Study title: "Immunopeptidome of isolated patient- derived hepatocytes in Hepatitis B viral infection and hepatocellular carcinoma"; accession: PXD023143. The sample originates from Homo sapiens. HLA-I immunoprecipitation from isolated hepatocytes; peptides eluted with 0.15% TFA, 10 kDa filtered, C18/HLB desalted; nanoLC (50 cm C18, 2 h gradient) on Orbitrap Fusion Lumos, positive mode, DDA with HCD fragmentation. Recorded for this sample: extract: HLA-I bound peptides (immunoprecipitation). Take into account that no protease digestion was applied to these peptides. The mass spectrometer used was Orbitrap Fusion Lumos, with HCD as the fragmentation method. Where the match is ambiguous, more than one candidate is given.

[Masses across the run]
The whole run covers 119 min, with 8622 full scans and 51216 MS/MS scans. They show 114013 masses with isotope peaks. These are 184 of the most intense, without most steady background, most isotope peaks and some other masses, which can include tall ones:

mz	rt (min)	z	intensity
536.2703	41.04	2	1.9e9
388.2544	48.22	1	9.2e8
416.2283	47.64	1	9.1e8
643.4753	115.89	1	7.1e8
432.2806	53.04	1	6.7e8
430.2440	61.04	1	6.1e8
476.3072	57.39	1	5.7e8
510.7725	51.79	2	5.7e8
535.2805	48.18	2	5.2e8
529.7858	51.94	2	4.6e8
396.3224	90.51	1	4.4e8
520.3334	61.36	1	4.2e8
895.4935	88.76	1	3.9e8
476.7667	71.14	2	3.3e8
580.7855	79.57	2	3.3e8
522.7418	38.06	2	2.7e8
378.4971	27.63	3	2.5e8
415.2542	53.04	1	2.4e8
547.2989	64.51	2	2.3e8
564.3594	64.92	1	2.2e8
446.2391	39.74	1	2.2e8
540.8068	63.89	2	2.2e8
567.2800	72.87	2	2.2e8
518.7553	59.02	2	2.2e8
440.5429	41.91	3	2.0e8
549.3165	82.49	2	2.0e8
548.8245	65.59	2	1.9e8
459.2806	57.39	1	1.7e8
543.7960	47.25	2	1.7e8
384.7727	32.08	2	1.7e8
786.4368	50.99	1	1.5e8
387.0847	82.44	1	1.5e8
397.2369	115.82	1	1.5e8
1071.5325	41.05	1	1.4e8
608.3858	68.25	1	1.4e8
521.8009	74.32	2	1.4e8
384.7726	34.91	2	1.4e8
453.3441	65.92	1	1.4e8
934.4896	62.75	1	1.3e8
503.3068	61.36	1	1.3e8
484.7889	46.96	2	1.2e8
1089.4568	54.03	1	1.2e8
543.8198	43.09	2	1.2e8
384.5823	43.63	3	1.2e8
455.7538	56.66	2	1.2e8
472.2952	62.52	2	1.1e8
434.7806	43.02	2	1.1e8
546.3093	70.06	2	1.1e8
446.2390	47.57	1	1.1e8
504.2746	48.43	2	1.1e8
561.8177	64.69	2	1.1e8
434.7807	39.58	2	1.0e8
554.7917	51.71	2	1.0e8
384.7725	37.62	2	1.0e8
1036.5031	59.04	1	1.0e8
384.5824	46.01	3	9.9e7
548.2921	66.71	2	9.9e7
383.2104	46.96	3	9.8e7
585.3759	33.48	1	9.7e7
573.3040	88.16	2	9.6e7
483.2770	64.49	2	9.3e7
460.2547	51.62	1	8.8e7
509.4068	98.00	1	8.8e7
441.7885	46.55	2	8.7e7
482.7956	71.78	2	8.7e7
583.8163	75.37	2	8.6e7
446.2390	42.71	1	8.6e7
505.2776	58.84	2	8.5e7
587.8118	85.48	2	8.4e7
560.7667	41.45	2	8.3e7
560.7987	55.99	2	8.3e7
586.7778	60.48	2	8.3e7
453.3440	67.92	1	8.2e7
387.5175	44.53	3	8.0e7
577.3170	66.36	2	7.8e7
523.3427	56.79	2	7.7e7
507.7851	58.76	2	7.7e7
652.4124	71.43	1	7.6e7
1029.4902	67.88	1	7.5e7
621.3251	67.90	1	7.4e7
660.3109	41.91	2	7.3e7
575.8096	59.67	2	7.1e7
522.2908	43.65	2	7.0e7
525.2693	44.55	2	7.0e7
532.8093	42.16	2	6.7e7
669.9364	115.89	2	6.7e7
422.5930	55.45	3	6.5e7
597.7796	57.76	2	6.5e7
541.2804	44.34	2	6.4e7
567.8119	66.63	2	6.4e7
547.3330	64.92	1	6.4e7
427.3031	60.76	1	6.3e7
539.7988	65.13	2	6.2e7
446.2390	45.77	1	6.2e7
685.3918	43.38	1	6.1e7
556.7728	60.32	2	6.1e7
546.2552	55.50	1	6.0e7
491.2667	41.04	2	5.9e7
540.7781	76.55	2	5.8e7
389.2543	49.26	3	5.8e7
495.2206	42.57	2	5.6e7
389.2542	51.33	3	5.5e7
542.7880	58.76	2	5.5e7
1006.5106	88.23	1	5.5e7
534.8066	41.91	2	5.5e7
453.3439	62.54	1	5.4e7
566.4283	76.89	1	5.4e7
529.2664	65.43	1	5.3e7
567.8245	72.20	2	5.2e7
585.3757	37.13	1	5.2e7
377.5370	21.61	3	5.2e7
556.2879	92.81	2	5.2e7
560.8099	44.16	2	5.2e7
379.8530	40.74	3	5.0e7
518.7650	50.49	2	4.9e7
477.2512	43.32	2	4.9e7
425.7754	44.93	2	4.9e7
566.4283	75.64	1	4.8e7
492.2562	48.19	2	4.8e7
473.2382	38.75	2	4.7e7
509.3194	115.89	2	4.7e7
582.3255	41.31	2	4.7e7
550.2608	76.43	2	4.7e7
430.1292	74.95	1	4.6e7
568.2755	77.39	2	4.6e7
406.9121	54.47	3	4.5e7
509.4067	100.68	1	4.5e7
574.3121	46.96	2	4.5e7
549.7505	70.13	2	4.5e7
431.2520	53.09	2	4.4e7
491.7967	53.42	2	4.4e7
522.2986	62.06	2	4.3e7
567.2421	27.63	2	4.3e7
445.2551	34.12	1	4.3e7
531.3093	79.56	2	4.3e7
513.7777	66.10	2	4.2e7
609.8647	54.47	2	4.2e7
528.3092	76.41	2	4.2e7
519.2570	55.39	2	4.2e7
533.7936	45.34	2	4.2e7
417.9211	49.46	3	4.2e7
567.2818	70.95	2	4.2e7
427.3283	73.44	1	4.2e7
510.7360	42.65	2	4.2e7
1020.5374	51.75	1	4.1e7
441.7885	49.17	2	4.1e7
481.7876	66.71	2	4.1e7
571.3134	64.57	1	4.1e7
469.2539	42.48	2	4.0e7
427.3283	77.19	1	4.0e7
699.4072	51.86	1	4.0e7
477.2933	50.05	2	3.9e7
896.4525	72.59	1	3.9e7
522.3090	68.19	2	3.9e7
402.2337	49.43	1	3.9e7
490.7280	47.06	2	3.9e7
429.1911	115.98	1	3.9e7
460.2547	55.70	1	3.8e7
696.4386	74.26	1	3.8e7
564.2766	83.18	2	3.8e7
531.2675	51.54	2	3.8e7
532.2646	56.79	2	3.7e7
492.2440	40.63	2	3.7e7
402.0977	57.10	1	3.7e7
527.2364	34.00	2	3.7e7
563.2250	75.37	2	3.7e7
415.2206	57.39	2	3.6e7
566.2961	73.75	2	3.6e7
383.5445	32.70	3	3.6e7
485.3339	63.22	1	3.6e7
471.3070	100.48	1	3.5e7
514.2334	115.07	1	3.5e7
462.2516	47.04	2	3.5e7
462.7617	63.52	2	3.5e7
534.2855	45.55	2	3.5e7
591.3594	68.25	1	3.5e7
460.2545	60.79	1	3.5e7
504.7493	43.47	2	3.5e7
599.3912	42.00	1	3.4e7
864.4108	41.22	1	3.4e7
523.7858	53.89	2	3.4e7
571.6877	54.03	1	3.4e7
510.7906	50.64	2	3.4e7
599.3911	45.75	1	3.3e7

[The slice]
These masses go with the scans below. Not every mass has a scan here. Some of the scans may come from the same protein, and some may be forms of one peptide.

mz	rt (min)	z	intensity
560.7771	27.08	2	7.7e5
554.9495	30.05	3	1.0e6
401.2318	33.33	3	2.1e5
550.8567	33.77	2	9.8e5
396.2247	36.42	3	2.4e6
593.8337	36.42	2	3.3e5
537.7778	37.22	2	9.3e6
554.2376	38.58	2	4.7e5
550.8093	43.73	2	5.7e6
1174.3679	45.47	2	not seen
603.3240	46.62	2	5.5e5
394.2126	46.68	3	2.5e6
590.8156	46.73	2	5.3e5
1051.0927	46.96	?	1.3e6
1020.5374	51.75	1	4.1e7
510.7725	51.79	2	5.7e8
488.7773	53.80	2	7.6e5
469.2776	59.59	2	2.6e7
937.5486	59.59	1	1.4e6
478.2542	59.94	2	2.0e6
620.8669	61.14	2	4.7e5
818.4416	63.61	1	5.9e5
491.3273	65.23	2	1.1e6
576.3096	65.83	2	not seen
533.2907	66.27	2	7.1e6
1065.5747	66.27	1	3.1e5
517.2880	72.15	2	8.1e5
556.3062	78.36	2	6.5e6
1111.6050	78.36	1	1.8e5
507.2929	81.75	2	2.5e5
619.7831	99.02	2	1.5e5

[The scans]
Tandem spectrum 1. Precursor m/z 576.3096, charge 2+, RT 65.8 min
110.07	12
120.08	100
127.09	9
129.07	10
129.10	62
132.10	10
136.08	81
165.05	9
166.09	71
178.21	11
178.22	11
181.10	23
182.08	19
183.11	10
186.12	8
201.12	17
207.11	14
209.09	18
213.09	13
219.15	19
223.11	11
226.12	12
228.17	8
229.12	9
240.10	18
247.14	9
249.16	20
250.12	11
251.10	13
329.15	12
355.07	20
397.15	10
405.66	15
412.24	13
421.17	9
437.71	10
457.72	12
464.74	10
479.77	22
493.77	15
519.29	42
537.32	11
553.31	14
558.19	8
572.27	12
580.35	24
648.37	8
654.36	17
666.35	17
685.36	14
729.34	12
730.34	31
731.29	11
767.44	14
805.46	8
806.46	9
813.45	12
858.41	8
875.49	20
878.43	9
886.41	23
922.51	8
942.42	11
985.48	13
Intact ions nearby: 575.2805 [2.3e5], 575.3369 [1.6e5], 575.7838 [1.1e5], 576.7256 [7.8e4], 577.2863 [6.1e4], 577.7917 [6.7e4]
Peak labels: y1 = 166.09, y2 = 329.15, y4 = 572.27, y5 = 685.36, y6 = 813.45, b2 = 240.10, b5 = 580.35, b7 2+ = 412.24, b8 2+ = 493.77, b7-H2O = 805.46, imm. F = 120.08, imm. Y = 136.08
What it could be: {"(pyro)-QQVKIKDYF": "99%"}

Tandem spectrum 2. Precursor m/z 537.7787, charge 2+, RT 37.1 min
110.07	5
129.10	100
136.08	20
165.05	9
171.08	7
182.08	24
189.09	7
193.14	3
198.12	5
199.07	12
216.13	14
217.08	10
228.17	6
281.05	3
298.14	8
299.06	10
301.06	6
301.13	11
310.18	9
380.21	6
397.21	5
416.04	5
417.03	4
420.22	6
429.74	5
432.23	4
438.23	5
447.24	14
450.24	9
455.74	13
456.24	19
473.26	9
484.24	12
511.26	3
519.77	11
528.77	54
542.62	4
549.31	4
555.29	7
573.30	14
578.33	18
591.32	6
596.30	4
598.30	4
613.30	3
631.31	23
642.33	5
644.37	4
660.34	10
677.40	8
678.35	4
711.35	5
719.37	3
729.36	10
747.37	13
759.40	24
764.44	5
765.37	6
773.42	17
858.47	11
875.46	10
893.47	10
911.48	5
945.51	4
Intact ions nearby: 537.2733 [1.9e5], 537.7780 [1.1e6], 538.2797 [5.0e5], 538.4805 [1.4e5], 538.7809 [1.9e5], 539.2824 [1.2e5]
Peak labels: y1 = 182.08, y2 = 310.18, y3 = 397.21, y4 = 484.24, y5 = 631.31, y6 = 759.40, y6 2+ = 380.21, y7 = 858.47, y7 2+ = 429.74, y8 = 945.51, y8 2+ = 473.26, b2 = 217.08, b5 = 591.32, b6 = 678.35, b7 = 765.37, b8 = 893.47, b8 2+ = 447.24, y5-H2O = 613.30, b2-H2O = 199.07, b3-H2O = 298.14, b5-H2O = 573.30, b6-H2O = 660.34, b7-H2O = 747.37, b8-H2O = 875.46, b8-H2O 2+ = 438.23, a2 = 189.09, prec-H2O 2+ = 528.77, internal SK-H2O = 198.12, internal SK = 216.13, internal VK = 228.17, internal KFSS = 450.24, imm. Y = 136.08
What it could be: {"ESVKFSSKY": "99%"}

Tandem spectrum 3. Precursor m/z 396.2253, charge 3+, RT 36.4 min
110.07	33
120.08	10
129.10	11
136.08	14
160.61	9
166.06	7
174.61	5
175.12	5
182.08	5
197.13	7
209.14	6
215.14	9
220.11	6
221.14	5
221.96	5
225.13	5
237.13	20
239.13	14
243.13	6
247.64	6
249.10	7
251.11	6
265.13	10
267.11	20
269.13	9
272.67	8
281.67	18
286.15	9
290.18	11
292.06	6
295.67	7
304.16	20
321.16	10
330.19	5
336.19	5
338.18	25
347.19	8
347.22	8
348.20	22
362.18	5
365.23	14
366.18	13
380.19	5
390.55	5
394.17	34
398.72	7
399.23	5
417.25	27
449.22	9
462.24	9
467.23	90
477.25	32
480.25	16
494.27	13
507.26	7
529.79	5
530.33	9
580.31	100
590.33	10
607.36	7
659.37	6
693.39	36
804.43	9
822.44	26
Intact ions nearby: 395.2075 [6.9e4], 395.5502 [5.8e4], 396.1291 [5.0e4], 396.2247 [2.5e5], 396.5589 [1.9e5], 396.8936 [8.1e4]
Peak labels: y1 = 182.08, y2 = 338.18, y3 = 467.23, y4 = 580.31, y5 = 693.39, y6 = 822.44, y7 2+ = 480.25, y8 2+ = 529.79, b3 = 365.23, b4 = 494.27, b4 2+ = 247.64, b5 = 607.36, y2-NH3 = 321.16, y3-H2O = 449.22, y6-H2O = 804.43, b3-H2O = 347.22, b3-NH3 = 348.20, b3-NH3 2+ = 174.61, b4-NH3 = 477.25, b4-NH3 2+ = 239.13, b5-NH3 = 590.33, b5-NH3 2+ = 295.67, prec-NH3 3+ = 390.55, internal VH-CO = 209.14, internal EL-CO = 215.14, internal VH = 237.13, internal EL = 243.13, internal HE-H2O = 249.10, internal HE = 267.11, internal ER = 286.15, internal HEL-H2O = 362.18, internal VHE = 366.18, internal HEL = 380.19, internal IER = 399.23, imm. H = 110.07, imm. Y = 136.08
What it could be: {"KVHELIERY": "99%"}

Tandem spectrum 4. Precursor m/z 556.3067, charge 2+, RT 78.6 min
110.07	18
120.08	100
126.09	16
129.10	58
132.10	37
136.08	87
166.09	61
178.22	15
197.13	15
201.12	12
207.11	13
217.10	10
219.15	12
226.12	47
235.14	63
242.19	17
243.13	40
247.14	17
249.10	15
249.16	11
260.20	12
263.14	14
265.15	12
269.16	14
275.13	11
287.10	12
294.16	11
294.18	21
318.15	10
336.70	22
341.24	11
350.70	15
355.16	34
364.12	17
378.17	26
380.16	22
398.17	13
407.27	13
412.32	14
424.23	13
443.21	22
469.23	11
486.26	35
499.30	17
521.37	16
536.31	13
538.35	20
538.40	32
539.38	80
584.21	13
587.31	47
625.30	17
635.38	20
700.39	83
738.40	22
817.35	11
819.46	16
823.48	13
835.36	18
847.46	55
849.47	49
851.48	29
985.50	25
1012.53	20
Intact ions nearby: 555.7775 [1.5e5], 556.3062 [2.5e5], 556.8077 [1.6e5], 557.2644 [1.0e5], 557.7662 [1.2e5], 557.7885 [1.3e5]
Peak labels: y1 = 166.09, y2 = 294.18, y3 = 407.27, y4 = 536.31, y5 = 635.38, y7 = 849.47, y8 = 1012.53, b2 = 263.14, b3 = 378.17, a2 = 235.14, internal DVVE = 443.21, imm. F = 120.08, imm. Y = 136.08
What it could be: {"VYDVVELKF": "99%"}

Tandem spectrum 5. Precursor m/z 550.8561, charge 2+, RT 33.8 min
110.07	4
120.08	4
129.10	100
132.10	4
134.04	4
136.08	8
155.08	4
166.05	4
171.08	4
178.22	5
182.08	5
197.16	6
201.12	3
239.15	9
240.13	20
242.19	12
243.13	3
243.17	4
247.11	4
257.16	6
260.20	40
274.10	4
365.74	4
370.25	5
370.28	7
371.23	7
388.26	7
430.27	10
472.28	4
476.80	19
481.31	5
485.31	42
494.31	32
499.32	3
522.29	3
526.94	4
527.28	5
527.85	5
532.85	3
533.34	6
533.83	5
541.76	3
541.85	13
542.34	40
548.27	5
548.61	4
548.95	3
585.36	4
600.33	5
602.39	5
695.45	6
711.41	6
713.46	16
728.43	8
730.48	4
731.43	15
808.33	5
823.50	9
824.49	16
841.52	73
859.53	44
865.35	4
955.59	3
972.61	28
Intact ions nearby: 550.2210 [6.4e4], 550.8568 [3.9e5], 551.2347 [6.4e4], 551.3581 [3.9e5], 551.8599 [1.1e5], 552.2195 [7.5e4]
Peak labels: y1 = 132.10, y2 = 260.20, y3 = 388.26, y5 = 602.39, y6 = 731.43, y7 = 859.53, y7 2+ = 430.27, y8 = 972.61, b2 = 242.19, b3 = 370.28, b4 = 499.32, b7 = 841.52, b8 2+ = 485.31, y2-NH3 = 243.17, y3-H2O = 370.25, y3-NH3 = 371.23, y5-NH3 = 585.36, y8-NH3 = 955.59, b4-H2O = 481.31, b6-H2O = 695.45, b7-H2O = 823.50, b7-NH3 = 824.49, b8-NH3 2+ = 476.80, prec-H2O 2+ = 541.85, prec-NH3 2+ = 542.34, internal QK = 257.16, internal LKET = 472.28
What it could be: {"KLKETIQKL": "99%"}

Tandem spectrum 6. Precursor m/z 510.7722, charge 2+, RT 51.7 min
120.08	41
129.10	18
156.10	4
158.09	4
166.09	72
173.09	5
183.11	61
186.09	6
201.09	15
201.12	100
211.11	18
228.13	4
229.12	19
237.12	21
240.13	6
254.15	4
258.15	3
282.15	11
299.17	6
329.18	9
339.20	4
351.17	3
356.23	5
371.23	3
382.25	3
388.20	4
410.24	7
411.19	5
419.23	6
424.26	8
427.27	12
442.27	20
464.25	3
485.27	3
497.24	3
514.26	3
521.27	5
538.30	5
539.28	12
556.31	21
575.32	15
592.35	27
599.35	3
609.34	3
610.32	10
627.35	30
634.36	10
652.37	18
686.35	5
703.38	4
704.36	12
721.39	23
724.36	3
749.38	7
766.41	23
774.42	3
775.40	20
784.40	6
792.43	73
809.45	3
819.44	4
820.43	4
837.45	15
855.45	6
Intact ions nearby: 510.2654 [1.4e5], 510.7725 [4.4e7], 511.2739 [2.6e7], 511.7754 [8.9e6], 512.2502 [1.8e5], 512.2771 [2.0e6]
Peak labels: y1 = 166.09, y2 = 237.12, y3 = 351.17, y4 = 464.25, y5 = 592.35, y6 = 721.39, y7 = 792.43, b2 = 229.12, b8 = 855.45, y5-NH3 = 575.32, y6-H2O = 703.38, y6-NH3 = 704.36, y7-H2O = 774.42, y7-NH3 = 775.40, y7-NH3 2+ = 388.20, b2-H2O = 211.11, b3-H2O = 282.15, b4-H2O = 411.19, b5-H2O = 539.28, b6-H2O = 652.37, b7-H2O = 766.41, b8-H2O = 837.45, b8-H2O 2+ = 419.23, a2 = 201.12, internal NA-CO = 158.09, internal AE-CO = 173.09, internal NA = 186.09, internal AE = 201.09, internal IN = 228.13, internal EK-H2O = 240.13, internal EK = 258.15, internal INA = 299.17, internal AEK = 329.18, internal KIN = 356.23, internal EKI = 371.23, internal KINA = 427.27, internal AEKI = 442.27, internal EKIN = 485.27, imm. F = 120.08
What it could be: {"EVAEKINAF": "99%"}

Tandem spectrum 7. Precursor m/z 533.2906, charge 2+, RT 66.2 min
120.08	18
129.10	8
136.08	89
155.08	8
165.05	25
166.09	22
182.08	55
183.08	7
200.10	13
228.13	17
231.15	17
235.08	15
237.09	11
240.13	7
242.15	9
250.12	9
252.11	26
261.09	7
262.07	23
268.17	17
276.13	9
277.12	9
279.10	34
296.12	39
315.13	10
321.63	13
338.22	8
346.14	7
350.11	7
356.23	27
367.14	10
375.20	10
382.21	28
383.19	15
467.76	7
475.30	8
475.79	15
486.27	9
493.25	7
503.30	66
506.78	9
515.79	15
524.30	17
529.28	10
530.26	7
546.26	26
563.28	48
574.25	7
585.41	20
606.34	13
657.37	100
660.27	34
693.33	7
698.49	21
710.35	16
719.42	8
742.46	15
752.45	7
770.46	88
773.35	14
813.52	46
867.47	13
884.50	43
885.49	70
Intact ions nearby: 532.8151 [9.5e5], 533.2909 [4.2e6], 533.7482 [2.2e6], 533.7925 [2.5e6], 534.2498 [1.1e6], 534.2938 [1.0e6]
Peak labels: y1 = 182.08, y2 = 296.12, y5 = 563.28, y6 = 710.35, b3 = 356.23, b4 = 503.30, b6 = 657.37, b7 = 770.46, b8 = 884.50, y2-NH3 = 279.10, y5-NH3 = 546.26, y6-NH3 = 693.33, b2-NH3 = 240.13, b3-H2O = 338.22, b4-NH3 = 486.27, b7-H2O = 752.45, b8-NH3 = 867.47, a4 = 475.30, a7 = 742.46, internal PG = 155.08, internal QV = 228.13, internal PGL = 268.17, internal QVF = 375.20, internal PGLN = 382.21, imm. F = 120.08, imm. Y = 136.08
What it could be: {"KQVFPGLNY": "99%"}

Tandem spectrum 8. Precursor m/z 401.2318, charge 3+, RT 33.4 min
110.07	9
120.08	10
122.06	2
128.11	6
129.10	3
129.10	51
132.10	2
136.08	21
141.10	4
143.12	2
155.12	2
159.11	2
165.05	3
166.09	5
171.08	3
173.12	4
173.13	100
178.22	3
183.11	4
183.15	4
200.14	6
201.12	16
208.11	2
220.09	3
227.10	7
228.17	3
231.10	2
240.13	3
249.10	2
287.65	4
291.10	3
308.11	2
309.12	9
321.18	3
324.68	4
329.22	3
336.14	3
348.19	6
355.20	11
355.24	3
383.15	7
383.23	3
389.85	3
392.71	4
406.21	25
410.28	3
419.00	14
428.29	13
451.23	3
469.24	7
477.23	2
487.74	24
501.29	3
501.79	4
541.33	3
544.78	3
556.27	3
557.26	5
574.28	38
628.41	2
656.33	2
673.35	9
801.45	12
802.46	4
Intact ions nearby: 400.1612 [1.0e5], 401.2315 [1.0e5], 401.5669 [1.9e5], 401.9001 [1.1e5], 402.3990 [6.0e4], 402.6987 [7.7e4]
Peak labels: y1 = 132.10, y6 = 628.41, b3 2+ = 166.09, b5 = 574.28, b5 2+ = 287.65, b6 = 673.35, b7 = 801.45, y4-H2O = 383.23, b5-H2O = 556.27, b5-NH3 = 557.26, b6-NH3 = 656.33, b7-NH3 2+ = 392.71
What it could be: {"KSDKDVKPTAL": "90%"}

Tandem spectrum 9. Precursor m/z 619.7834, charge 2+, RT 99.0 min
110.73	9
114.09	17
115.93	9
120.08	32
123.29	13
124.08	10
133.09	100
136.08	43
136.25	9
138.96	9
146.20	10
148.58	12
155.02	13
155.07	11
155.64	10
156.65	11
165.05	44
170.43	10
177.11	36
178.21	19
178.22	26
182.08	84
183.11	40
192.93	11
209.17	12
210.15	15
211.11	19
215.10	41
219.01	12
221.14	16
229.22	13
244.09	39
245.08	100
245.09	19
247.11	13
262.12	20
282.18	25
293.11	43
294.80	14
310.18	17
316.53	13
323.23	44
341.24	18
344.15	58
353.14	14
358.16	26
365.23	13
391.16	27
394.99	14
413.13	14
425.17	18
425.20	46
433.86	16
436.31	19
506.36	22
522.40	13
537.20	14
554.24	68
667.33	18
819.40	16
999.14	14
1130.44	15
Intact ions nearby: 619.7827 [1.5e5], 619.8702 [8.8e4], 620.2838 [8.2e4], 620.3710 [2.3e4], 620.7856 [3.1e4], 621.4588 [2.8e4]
Peak labels: y1 = 182.08, b2 = 211.11, b3 = 310.18, b4 = 425.20, b5 = 554.24, b6 = 667.33, y2-H2O = 293.11, a2 = 183.11, a3 = 282.18, internal VDE = 344.15, internal DEI = 358.16, internal FNE = 391.16, imm. F = 120.08, imm. Y = 136.08
What it could be: {"(pyro)-QVVDEIFNEY": "99%"}

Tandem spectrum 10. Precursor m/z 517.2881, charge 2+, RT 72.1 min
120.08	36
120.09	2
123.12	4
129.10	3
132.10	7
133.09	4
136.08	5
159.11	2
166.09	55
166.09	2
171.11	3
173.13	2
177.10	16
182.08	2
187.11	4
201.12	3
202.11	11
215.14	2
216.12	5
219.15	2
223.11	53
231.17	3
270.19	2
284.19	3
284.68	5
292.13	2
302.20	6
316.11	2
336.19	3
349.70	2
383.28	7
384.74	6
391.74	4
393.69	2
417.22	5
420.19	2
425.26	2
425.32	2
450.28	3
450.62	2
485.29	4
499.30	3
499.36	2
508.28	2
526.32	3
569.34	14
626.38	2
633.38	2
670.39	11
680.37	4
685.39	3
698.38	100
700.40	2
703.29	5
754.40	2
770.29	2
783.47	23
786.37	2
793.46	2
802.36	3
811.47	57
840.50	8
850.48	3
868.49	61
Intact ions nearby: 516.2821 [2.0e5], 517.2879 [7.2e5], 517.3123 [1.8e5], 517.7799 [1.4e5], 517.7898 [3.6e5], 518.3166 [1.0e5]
Peak labels: y1 = 166.09, y2 = 223.11, y3 = 336.19, b2 = 270.19, b3 = 383.28, b5 = 569.34, b6 = 698.38, b6 2+ = 349.70, b7 = 811.47, b8 = 868.49, b6-H2O = 680.37, b7-H2O = 793.46, b8-H2O = 850.48, a6 = 670.39, a7 = 783.47, a8 = 840.50, prec-H2O 2+ = 508.28, internal LG = 171.11, internal GEE = 316.11, imm. F = 120.08
What it could be: {"RILGEELGF": "99%"}

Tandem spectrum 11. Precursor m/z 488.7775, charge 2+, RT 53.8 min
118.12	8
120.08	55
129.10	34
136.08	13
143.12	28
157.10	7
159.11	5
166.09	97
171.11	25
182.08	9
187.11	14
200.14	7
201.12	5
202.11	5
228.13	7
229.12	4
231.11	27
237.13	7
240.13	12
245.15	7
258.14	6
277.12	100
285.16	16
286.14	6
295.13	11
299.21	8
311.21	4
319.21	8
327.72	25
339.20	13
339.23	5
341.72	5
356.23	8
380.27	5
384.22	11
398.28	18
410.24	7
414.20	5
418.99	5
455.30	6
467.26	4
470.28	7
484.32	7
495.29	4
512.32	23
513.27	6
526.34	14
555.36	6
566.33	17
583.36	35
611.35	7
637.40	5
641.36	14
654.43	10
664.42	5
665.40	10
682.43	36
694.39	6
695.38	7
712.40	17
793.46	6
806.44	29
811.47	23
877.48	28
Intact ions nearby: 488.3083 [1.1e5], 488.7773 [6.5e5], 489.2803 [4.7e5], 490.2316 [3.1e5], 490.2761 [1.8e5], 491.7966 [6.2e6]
Peak labels: y1 = 166.09, y2 = 295.13, y7 = 806.44, y8 = 877.48, b2 = 171.11, b3 = 299.21, b4 = 398.28, b5 = 526.34, b6 = 583.36, b7 = 682.43, b7 2+ = 341.72, b8 = 811.47, y2-H2O = 277.12, b4-H2O = 380.27, b6-NH3 = 566.33, b7-H2O = 664.42, b7-NH3 = 665.40, b8-H2O = 793.46, a2 = 143.12, a6 = 555.36, a7 = 654.43, internal GV-CO = 129.10, internal GV = 157.10, internal AK = 200.14, internal VE-CO = 201.12, internal VQ = 228.13, internal VE = 229.12, internal VQG = 285.16, internal GVE = 286.14, internal KVQ = 356.23, internal VQGV = 384.22, internal QGVE = 414.20, imm. F = 120.08
What it could be: {"VAKVQGVEF": "99%"}

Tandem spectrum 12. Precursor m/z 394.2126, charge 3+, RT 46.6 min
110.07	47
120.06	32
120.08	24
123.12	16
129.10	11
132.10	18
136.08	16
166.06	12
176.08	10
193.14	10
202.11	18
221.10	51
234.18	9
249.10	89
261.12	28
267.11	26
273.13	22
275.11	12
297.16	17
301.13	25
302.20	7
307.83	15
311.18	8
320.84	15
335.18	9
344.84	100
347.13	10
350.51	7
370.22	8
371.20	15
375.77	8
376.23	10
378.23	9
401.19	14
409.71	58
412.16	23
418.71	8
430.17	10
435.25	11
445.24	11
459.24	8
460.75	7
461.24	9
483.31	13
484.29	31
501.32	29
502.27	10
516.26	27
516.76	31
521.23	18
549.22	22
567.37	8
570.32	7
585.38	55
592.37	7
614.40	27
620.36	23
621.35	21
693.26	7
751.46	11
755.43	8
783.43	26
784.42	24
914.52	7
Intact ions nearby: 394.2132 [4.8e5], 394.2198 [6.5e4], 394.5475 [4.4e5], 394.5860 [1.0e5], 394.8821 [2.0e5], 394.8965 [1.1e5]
Peak labels: y1 = 132.10, y4 = 501.32, y5 = 614.40, y6 = 751.46, y6 2+ = 376.23, y7 = 914.52, b2 = 267.11, b3 = 430.17, b6 2+ = 418.71, y4-H2O = 483.31, y4-NH3 = 484.29, b2-H2O = 249.10, b3-H2O = 412.16, b4-H2O = 549.22, b4-H2O 2+ = 275.11, b6-H2O 2+ = 409.71, b7-H2O 2+ = 459.24, b8-H2O 2+ = 516.26, b8-NH3 2+ = 516.76, internal RVN = 370.22, internal YHIR = 570.32, imm. H = 110.07, imm. Y = 136.08
What it could be: {"EHYHIRVNL": "99%"}

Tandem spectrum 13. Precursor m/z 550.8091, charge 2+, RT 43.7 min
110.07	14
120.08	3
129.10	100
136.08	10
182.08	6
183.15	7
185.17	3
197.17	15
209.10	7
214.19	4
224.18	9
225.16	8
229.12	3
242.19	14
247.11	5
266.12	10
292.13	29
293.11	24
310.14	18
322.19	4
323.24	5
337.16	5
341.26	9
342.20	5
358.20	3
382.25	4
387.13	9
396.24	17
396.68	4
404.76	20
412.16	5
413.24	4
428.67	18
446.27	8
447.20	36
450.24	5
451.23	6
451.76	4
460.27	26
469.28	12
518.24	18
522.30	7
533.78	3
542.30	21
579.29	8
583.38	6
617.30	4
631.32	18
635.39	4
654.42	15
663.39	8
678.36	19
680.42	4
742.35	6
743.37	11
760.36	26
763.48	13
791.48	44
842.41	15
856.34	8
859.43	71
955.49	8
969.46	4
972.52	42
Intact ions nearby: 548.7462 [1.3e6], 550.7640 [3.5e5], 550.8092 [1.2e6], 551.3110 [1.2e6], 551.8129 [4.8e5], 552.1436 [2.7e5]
Peak labels: y1 = 182.08, y2 = 310.14, y3 = 447.20, y4 = 518.24, y5 = 631.32, y6 = 760.36, y7 = 859.43, y8 = 972.52, b2 = 242.19, b3 = 341.26, b5 = 583.38, b6 = 654.42, b7 = 791.48, b7 2+ = 396.24, b8 2+ = 460.27, y2-H2O = 292.13, y2-NH3 = 293.11, y6-H2O = 742.35, y7-NH3 = 842.41, y8-NH3 = 955.49, b2-H2O = 224.18, b2-NH3 = 225.16, b3-H2O = 323.24, b8-NH3 2+ = 451.76, a2 = 214.19, a7 = 763.48, prec-NH3 2+ = 542.30, internal AH = 209.10, internal VE = 229.12, internal HQ = 266.12, internal LAH = 322.19, internal AHQ = 337.16, internal LVE = 342.20, internal VELA = 413.24, internal LAHQ = 450.24, internal ELAH = 451.23, imm. H = 110.07, imm. Y = 136.08
What it could be: {"KLVELAHQY": "99%"}

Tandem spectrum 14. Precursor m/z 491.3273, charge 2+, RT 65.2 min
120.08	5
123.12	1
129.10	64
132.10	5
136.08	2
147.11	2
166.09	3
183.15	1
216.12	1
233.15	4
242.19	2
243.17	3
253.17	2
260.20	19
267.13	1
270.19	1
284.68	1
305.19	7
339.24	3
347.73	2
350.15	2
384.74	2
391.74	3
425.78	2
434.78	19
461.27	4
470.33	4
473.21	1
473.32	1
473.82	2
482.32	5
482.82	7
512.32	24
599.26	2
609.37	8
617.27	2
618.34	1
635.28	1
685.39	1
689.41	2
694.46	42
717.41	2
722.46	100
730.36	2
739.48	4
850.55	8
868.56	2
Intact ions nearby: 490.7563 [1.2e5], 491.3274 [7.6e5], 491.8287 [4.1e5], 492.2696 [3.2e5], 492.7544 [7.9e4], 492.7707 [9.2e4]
Peak labels: y1 = 132.10, y2 = 260.20, y4 = 470.33, y7 = 868.56, y7 2+ = 434.78, b2 = 270.19, b4 = 512.32, b5 = 609.37, b5 2+ = 305.19, b6 = 722.46, b7 = 850.55, b7 2+ = 425.78, y2-H2O = 242.19, y2-NH3 = 243.17, y6-H2O 2+ = 347.73, b2-NH3 = 253.17, a6 = 694.46, prec-H2O 2+ = 482.32, prec-NH3 2+ = 482.82, internal PLK = 339.24
What it could be: {"LRLEPLKL": "99%"}

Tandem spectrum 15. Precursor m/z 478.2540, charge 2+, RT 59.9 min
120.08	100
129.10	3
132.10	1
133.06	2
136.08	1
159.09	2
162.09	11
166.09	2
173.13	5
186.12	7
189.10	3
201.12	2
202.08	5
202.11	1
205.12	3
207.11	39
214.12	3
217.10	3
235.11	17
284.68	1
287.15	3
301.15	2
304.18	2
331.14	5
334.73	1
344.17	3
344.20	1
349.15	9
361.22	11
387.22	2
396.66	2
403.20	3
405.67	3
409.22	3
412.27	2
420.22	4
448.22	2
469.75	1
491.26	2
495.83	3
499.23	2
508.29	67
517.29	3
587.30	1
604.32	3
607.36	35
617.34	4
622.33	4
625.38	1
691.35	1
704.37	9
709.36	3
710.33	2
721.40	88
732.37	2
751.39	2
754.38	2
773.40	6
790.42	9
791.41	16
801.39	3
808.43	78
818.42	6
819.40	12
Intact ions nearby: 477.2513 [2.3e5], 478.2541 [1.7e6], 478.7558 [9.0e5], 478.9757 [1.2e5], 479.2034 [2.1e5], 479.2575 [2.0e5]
Peak labels: y2 = 205.12, y3 = 361.22, y4 = 508.29, y5 = 607.36, y5 2+ = 304.18, y6 = 721.40, y7 = 808.43, b2 = 235.11, b3 = 349.15, b4 = 448.22, b6 = 751.39, y3-NH3 = 344.20, y4-NH3 = 491.26, y6-NH3 = 704.37, y7-H2O = 790.42, y7-NH3 = 791.41, b2-H2O = 217.10, b3-H2O = 331.14, a2 = 207.11, a4 = 420.22, prec-NH3 2+ = 469.75, internal NV-CO = 186.12, internal SN = 202.08, internal NV = 214.12, internal SNV = 301.15, internal NVFR = 517.29, imm. F = 120.08
What it could be: {"FSNVFRSV": "99%"}

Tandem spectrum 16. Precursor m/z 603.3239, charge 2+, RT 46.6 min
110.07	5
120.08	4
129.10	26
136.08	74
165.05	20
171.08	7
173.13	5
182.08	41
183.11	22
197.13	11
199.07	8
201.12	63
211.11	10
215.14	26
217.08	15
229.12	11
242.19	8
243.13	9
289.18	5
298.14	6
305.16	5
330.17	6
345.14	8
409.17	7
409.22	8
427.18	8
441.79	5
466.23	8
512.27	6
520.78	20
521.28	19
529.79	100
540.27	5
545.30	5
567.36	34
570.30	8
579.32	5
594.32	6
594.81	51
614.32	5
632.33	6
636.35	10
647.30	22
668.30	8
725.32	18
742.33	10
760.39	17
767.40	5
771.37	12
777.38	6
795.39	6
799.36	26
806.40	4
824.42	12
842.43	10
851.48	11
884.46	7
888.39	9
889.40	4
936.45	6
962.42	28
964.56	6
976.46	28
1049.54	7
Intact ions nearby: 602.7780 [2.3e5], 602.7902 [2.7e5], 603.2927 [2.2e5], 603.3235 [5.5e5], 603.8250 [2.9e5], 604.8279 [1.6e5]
Peak labels: y5 = 636.35, y8 = 936.45, y9 = 1049.54, b5 = 570.30, b7 = 771.37, b8 = 884.46, b9 2+ = 520.78, y2-NH3 = 305.16, b9-NH3 2+ = 512.27, prec-H2O 2+ = 594.32, prec-NH3 2+ = 594.81, imm. F = 120.08
What it could be: {"RLNGESNLRF": "90%"}

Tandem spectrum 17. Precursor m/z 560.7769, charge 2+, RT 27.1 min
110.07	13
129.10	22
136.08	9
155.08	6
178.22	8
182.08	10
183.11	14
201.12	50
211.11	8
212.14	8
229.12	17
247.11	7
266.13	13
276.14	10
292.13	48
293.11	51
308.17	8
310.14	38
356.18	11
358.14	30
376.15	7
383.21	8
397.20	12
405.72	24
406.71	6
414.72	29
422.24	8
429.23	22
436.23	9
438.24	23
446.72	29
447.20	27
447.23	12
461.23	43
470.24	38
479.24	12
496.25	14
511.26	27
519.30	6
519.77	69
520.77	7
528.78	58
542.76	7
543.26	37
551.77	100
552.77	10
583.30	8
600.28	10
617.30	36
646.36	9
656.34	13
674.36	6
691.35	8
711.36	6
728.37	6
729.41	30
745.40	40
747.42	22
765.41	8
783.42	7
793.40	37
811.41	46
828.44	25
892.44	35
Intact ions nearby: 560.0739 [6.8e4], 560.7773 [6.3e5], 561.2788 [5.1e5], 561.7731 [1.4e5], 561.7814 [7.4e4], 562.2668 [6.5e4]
Peak labels: y1 = 182.08, y2 = 310.14, y3 = 447.20, y5 = 617.30, y6 = 745.40, y7 = 892.44, y7 2+ = 446.72, y8 2+ = 496.25, b2 = 229.12, b3 = 376.15, b6 = 674.36, b7 = 811.41, b8 2+ = 470.24, y2-H2O = 292.13, y2-NH3 = 293.11, y5-NH3 = 600.28, y6-NH3 = 728.37, y7-CH4SO = 828.44, y7-CH4SO 2+ = 414.72, b2-H2O = 211.11, b3-H2O = 358.14, b5-H2O = 543.26, b6-H2O = 656.34, b7-CH4SO = 747.42, b7-H2O = 793.40, b7-H2O 2+ = 397.20, b8-H2O 2+ = 461.23, a2 = 201.12, a7 = 783.42, prec-CH4SO 2+ = 528.78, prec-H2O 2+ = 551.77, internal HQ = 266.13, internal M(ox)K = 276.14, internal GIH = 308.17, internal GIHQ = 436.23, imm. H = 110.07, imm. Y = 136.08
What it could be: {"EVM(ox)KGIHQY": "99%"}

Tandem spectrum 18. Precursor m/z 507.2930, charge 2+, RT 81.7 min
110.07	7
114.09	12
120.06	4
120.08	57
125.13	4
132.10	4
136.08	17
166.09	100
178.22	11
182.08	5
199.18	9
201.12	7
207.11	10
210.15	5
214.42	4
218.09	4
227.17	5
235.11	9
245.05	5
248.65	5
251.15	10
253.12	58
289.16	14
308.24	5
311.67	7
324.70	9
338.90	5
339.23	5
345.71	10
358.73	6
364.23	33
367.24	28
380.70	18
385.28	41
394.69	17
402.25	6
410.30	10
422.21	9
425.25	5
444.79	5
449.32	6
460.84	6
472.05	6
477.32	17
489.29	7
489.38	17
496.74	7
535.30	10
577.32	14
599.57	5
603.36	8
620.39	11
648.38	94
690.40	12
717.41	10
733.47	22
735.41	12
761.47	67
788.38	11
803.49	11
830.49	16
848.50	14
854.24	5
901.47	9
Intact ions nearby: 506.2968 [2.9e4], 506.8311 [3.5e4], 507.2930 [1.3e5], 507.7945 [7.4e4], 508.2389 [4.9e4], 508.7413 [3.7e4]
Peak labels: y1 = 166.09, y2 = 253.12, b2 = 227.17, b3 = 364.23, b4 = 477.32, b6 = 648.38, b6 2+ = 324.70, b7 = 761.47, b8 = 848.50, y2-H2O = 235.11, b8-H2O = 830.49, a2 = 199.18, a4 = 449.32, a6 = 620.39, a7 = 733.47, internal IS = 201.12, internal LH = 251.15, internal HLGN = 422.21, imm. H = 110.07, imm. F = 120.08
What it could be: {"ILHLGNISF": "99%"}

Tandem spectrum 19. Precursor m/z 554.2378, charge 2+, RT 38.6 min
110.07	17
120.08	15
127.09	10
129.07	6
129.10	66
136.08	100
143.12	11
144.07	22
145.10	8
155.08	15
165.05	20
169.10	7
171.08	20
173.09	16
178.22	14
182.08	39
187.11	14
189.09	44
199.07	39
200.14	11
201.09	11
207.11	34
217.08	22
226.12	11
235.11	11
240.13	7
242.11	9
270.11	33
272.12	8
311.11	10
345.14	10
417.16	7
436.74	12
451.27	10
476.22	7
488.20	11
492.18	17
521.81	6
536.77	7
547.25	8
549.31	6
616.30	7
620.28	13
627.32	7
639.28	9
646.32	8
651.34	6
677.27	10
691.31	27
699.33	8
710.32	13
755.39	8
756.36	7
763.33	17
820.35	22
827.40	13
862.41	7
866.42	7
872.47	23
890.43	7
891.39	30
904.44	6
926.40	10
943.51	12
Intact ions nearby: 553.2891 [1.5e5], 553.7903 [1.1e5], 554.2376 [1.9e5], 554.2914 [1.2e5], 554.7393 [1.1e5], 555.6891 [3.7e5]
Peak labels: y1 = 182.08, y2 = 345.14, y3 = 492.18, y4 = 620.28, y5 = 691.31, y6 = 820.35, y7 = 891.39, b2 = 217.08, b4 = 417.16, b5 = 488.20, b6 = 616.30, b7 = 763.33, b8 = 926.40, y5-CH4SO = 627.32, y6-CH4SO = 756.36, y7-CH4SO = 827.40, b2-H2O = 199.07, b3-H2O = 270.11, b7-CH4SO = 699.33, a2 = 189.09, internal TA-CO = 145.10, internal TA-H2O = 155.08, internal TA = 173.09, internal AK = 200.14, internal AE = 201.09, internal AEA = 272.12, internal M(ox)Y = 311.11, internal EAKM(ox) = 476.22, imm. Y = 136.08
What it could be: {"DTAEAKM(ox)YY": "99%"}

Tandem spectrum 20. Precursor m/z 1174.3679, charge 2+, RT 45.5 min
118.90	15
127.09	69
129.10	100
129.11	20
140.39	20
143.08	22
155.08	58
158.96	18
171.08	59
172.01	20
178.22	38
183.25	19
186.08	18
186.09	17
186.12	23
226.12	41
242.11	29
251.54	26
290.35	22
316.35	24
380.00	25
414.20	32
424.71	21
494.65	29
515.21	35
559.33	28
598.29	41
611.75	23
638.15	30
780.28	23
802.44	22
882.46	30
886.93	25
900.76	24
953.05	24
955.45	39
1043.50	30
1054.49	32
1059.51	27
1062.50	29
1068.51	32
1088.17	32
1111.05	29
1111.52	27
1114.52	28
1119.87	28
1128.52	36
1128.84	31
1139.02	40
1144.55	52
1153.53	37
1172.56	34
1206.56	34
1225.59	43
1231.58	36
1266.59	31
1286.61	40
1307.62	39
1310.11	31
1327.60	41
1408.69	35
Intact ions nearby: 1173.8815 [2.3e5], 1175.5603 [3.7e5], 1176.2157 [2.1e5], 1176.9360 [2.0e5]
Peak labels: no ion series assigned
What it could be: no confident match

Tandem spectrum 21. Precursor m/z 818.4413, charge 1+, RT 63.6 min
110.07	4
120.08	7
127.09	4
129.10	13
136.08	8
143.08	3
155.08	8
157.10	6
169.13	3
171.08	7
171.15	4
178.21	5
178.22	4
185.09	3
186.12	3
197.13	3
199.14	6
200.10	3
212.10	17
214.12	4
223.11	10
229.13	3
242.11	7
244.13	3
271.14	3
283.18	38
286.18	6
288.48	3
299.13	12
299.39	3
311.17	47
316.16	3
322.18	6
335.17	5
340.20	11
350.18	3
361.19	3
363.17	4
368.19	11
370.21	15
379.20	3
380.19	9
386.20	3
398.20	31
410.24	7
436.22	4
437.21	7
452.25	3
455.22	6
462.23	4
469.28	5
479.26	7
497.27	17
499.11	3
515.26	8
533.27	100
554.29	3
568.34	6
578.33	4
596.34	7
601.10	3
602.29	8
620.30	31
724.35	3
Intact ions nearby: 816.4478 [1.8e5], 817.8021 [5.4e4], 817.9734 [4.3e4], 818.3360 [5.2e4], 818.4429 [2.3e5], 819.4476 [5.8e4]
Peak labels: y2 = 223.11, y3 = 322.18, y4 = 379.20, y5 = 436.22, y6 = 533.27, y7 = 620.30, b2 = 199.14, b3 = 286.18, b6 = 497.27, b7 = 596.34, y4-H2O = 361.19, y7-H2O = 602.29, b6-H2O = 479.26, b7-H2O = 578.33, a2 = 171.15, a6 = 469.28, a7 = 568.34, internal PGG = 212.10, internal GGV = 214.12, internal SPG = 242.11, internal GGVG = 271.14, internal SPGG = 299.13, internal PGGV = 311.17, internal PGGVG = 368.19, imm. F = 120.08
What it could be: {"VVSPGGVGF": "99%"}

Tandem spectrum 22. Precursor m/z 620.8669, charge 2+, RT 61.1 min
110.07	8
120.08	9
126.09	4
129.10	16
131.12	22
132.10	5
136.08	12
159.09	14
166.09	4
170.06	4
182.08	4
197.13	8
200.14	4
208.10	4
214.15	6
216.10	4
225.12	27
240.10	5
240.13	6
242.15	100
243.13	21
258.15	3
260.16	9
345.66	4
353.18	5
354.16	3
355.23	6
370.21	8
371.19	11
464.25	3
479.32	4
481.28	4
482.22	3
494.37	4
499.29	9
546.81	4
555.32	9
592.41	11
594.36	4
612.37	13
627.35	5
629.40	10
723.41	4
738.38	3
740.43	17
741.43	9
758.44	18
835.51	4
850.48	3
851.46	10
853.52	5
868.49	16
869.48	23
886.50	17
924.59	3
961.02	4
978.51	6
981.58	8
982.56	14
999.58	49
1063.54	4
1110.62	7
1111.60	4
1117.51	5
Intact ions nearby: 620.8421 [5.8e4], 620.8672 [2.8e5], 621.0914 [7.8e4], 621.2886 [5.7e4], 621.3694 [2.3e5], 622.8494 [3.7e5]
Peak labels: y1 = 132.10, y2 = 260.16, y5 = 629.40, y6 = 758.44, y7 = 886.50, y8 = 999.58, b2 = 242.15, b3 = 355.23, b6 = 740.43, b7 = 853.52, b8 = 981.58, b9 2+ = 555.32, y2-NH3 = 243.13, y3-H2O = 370.21, y3-NH3 = 371.19, y5-NH3 = 612.37, y7-H2O = 868.49, y7-NH3 = 869.48, y8-NH3 = 982.56, y9-NH3 = 1110.62, b2-NH3 = 225.12, b6-NH3 = 723.41, b7-H2O = 835.51, b9-NH3 2+ = 546.81, a2 = 214.15, internal EK-H2O = 240.13, internal EK = 258.15, internal IQEK = 499.29
What it could be: {"IQIQEKLQQL": "99%"}

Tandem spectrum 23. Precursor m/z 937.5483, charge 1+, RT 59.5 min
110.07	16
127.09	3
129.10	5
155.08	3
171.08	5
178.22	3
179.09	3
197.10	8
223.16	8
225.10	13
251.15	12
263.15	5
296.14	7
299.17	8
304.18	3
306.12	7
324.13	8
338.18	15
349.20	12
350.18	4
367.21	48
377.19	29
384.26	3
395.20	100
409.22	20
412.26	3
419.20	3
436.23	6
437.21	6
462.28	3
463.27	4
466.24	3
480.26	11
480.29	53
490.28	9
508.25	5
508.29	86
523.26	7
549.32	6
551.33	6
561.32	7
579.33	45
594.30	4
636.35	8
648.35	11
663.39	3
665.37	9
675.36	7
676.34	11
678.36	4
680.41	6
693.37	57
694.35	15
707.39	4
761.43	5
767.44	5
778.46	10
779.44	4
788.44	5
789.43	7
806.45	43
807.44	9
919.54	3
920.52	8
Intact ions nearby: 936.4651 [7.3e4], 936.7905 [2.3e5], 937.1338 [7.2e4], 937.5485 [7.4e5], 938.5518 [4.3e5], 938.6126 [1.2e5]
Peak labels: y6 = 680.41, y7 = 767.44, b4 = 395.20, b5 = 508.29, b6 = 579.33, b7 = 693.37, b8 = 806.45, y4-H2O = 412.26, y6-NH3 = 663.39, b4-H2O = 377.19, b5-H2O = 490.28, b6-H2O = 561.32, b7-H2O = 675.36, b7-NH3 = 676.34, b8-H2O = 788.44, b8-NH3 = 789.43, a4 = 367.21, a5 = 480.29, a6 = 551.33, a7 = 665.37, a8 = 778.46, prec-H2O = 919.54, prec-NH3 = 920.52, internal SH-CO = 197.10, internal HI-CO = 223.16, internal SH = 225.10, internal HI = 251.15, internal ASH = 296.14, internal IAN = 299.17, internal SHI = 338.18, internal ASHI = 409.22, internal HIAN = 436.23, imm. H = 110.07
What it could be: {"VASHIANIL": "99%"}

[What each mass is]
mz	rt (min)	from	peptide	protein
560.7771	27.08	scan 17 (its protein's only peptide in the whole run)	EVM(ox)KGIHQY	HMGCLL1 (rests on one peptide)
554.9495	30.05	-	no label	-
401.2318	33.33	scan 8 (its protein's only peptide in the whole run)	KSDKDVKPTAL	SACS (rests on one peptide)
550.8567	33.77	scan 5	KLKETIQKL	APOB
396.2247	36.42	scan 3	KVHELIERY	APOB
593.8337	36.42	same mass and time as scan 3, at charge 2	KVHELIERY	APOB
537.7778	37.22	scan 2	ESVKFSSKY	APOB
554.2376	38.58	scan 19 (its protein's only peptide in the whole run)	DTAEAKM(ox)YY	TMTC1 (rests on one peptide)
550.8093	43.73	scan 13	KLVELAHQY	APOB
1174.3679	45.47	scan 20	no label	-
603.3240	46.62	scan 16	RLNGESNLRF	APOB
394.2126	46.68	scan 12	EHYHIRVNL	APOB
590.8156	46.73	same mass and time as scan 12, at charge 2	EHYHIRVNL	APOB
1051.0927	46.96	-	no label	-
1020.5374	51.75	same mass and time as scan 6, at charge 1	EVAEKINAF	APOB
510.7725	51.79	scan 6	EVAEKINAF	APOB
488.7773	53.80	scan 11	VAKVQGVEF	APOB
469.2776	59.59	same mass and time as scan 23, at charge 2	VASHIANIL	APOB
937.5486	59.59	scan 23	VASHIANIL	APOB
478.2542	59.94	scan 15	FSNVFRSV	APOB
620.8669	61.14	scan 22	IQIQEKLQQL	APOB
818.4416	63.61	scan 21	VVSPGGVGF	RTCB
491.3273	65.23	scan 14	LRLEPLKL	APOB
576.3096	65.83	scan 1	(pyro)-QQVKIKDYF	APOB
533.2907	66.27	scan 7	KQVFPGLNY	APOB
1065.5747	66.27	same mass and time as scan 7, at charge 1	KQVFPGLNY	APOB
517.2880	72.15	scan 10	RILGEELGF	APOB
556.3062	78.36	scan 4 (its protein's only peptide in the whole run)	VYDVVELKF	CPSF7 (rests on one peptide)
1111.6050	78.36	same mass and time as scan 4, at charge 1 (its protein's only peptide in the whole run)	VYDVVELKF	CPSF7 (rests on one peptide)
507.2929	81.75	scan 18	ILHLGNISF	MYO1F (or a close relative)
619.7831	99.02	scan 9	(pyro)-QVVDEIFNEY	RTCB

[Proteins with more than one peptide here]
- Scans 1, 2, 3, 5, 6, 7, 10, 11, 12, 13, 14, 15, 16, 22 and 23: 15 peptides of Apolipoprotein B-100 (APOB, P04114). These scans cover residues 593-601, 778-786, 967-975, 1513-1522, 1814-1821, 1856-1864, 1892-1899, 2214-2222, 2260-2269, 2329-2337, 2340-2348, 2360-2377, 2382-2390 and 2826-2834 of its 4563 residues.
- Scans 9 and 21: 2 peptides of RNA-splicing ligase RtcB homolog (RTCB, Q9Y3I0). These scans cover residues 110-118 and 232-241 of its 505 residues.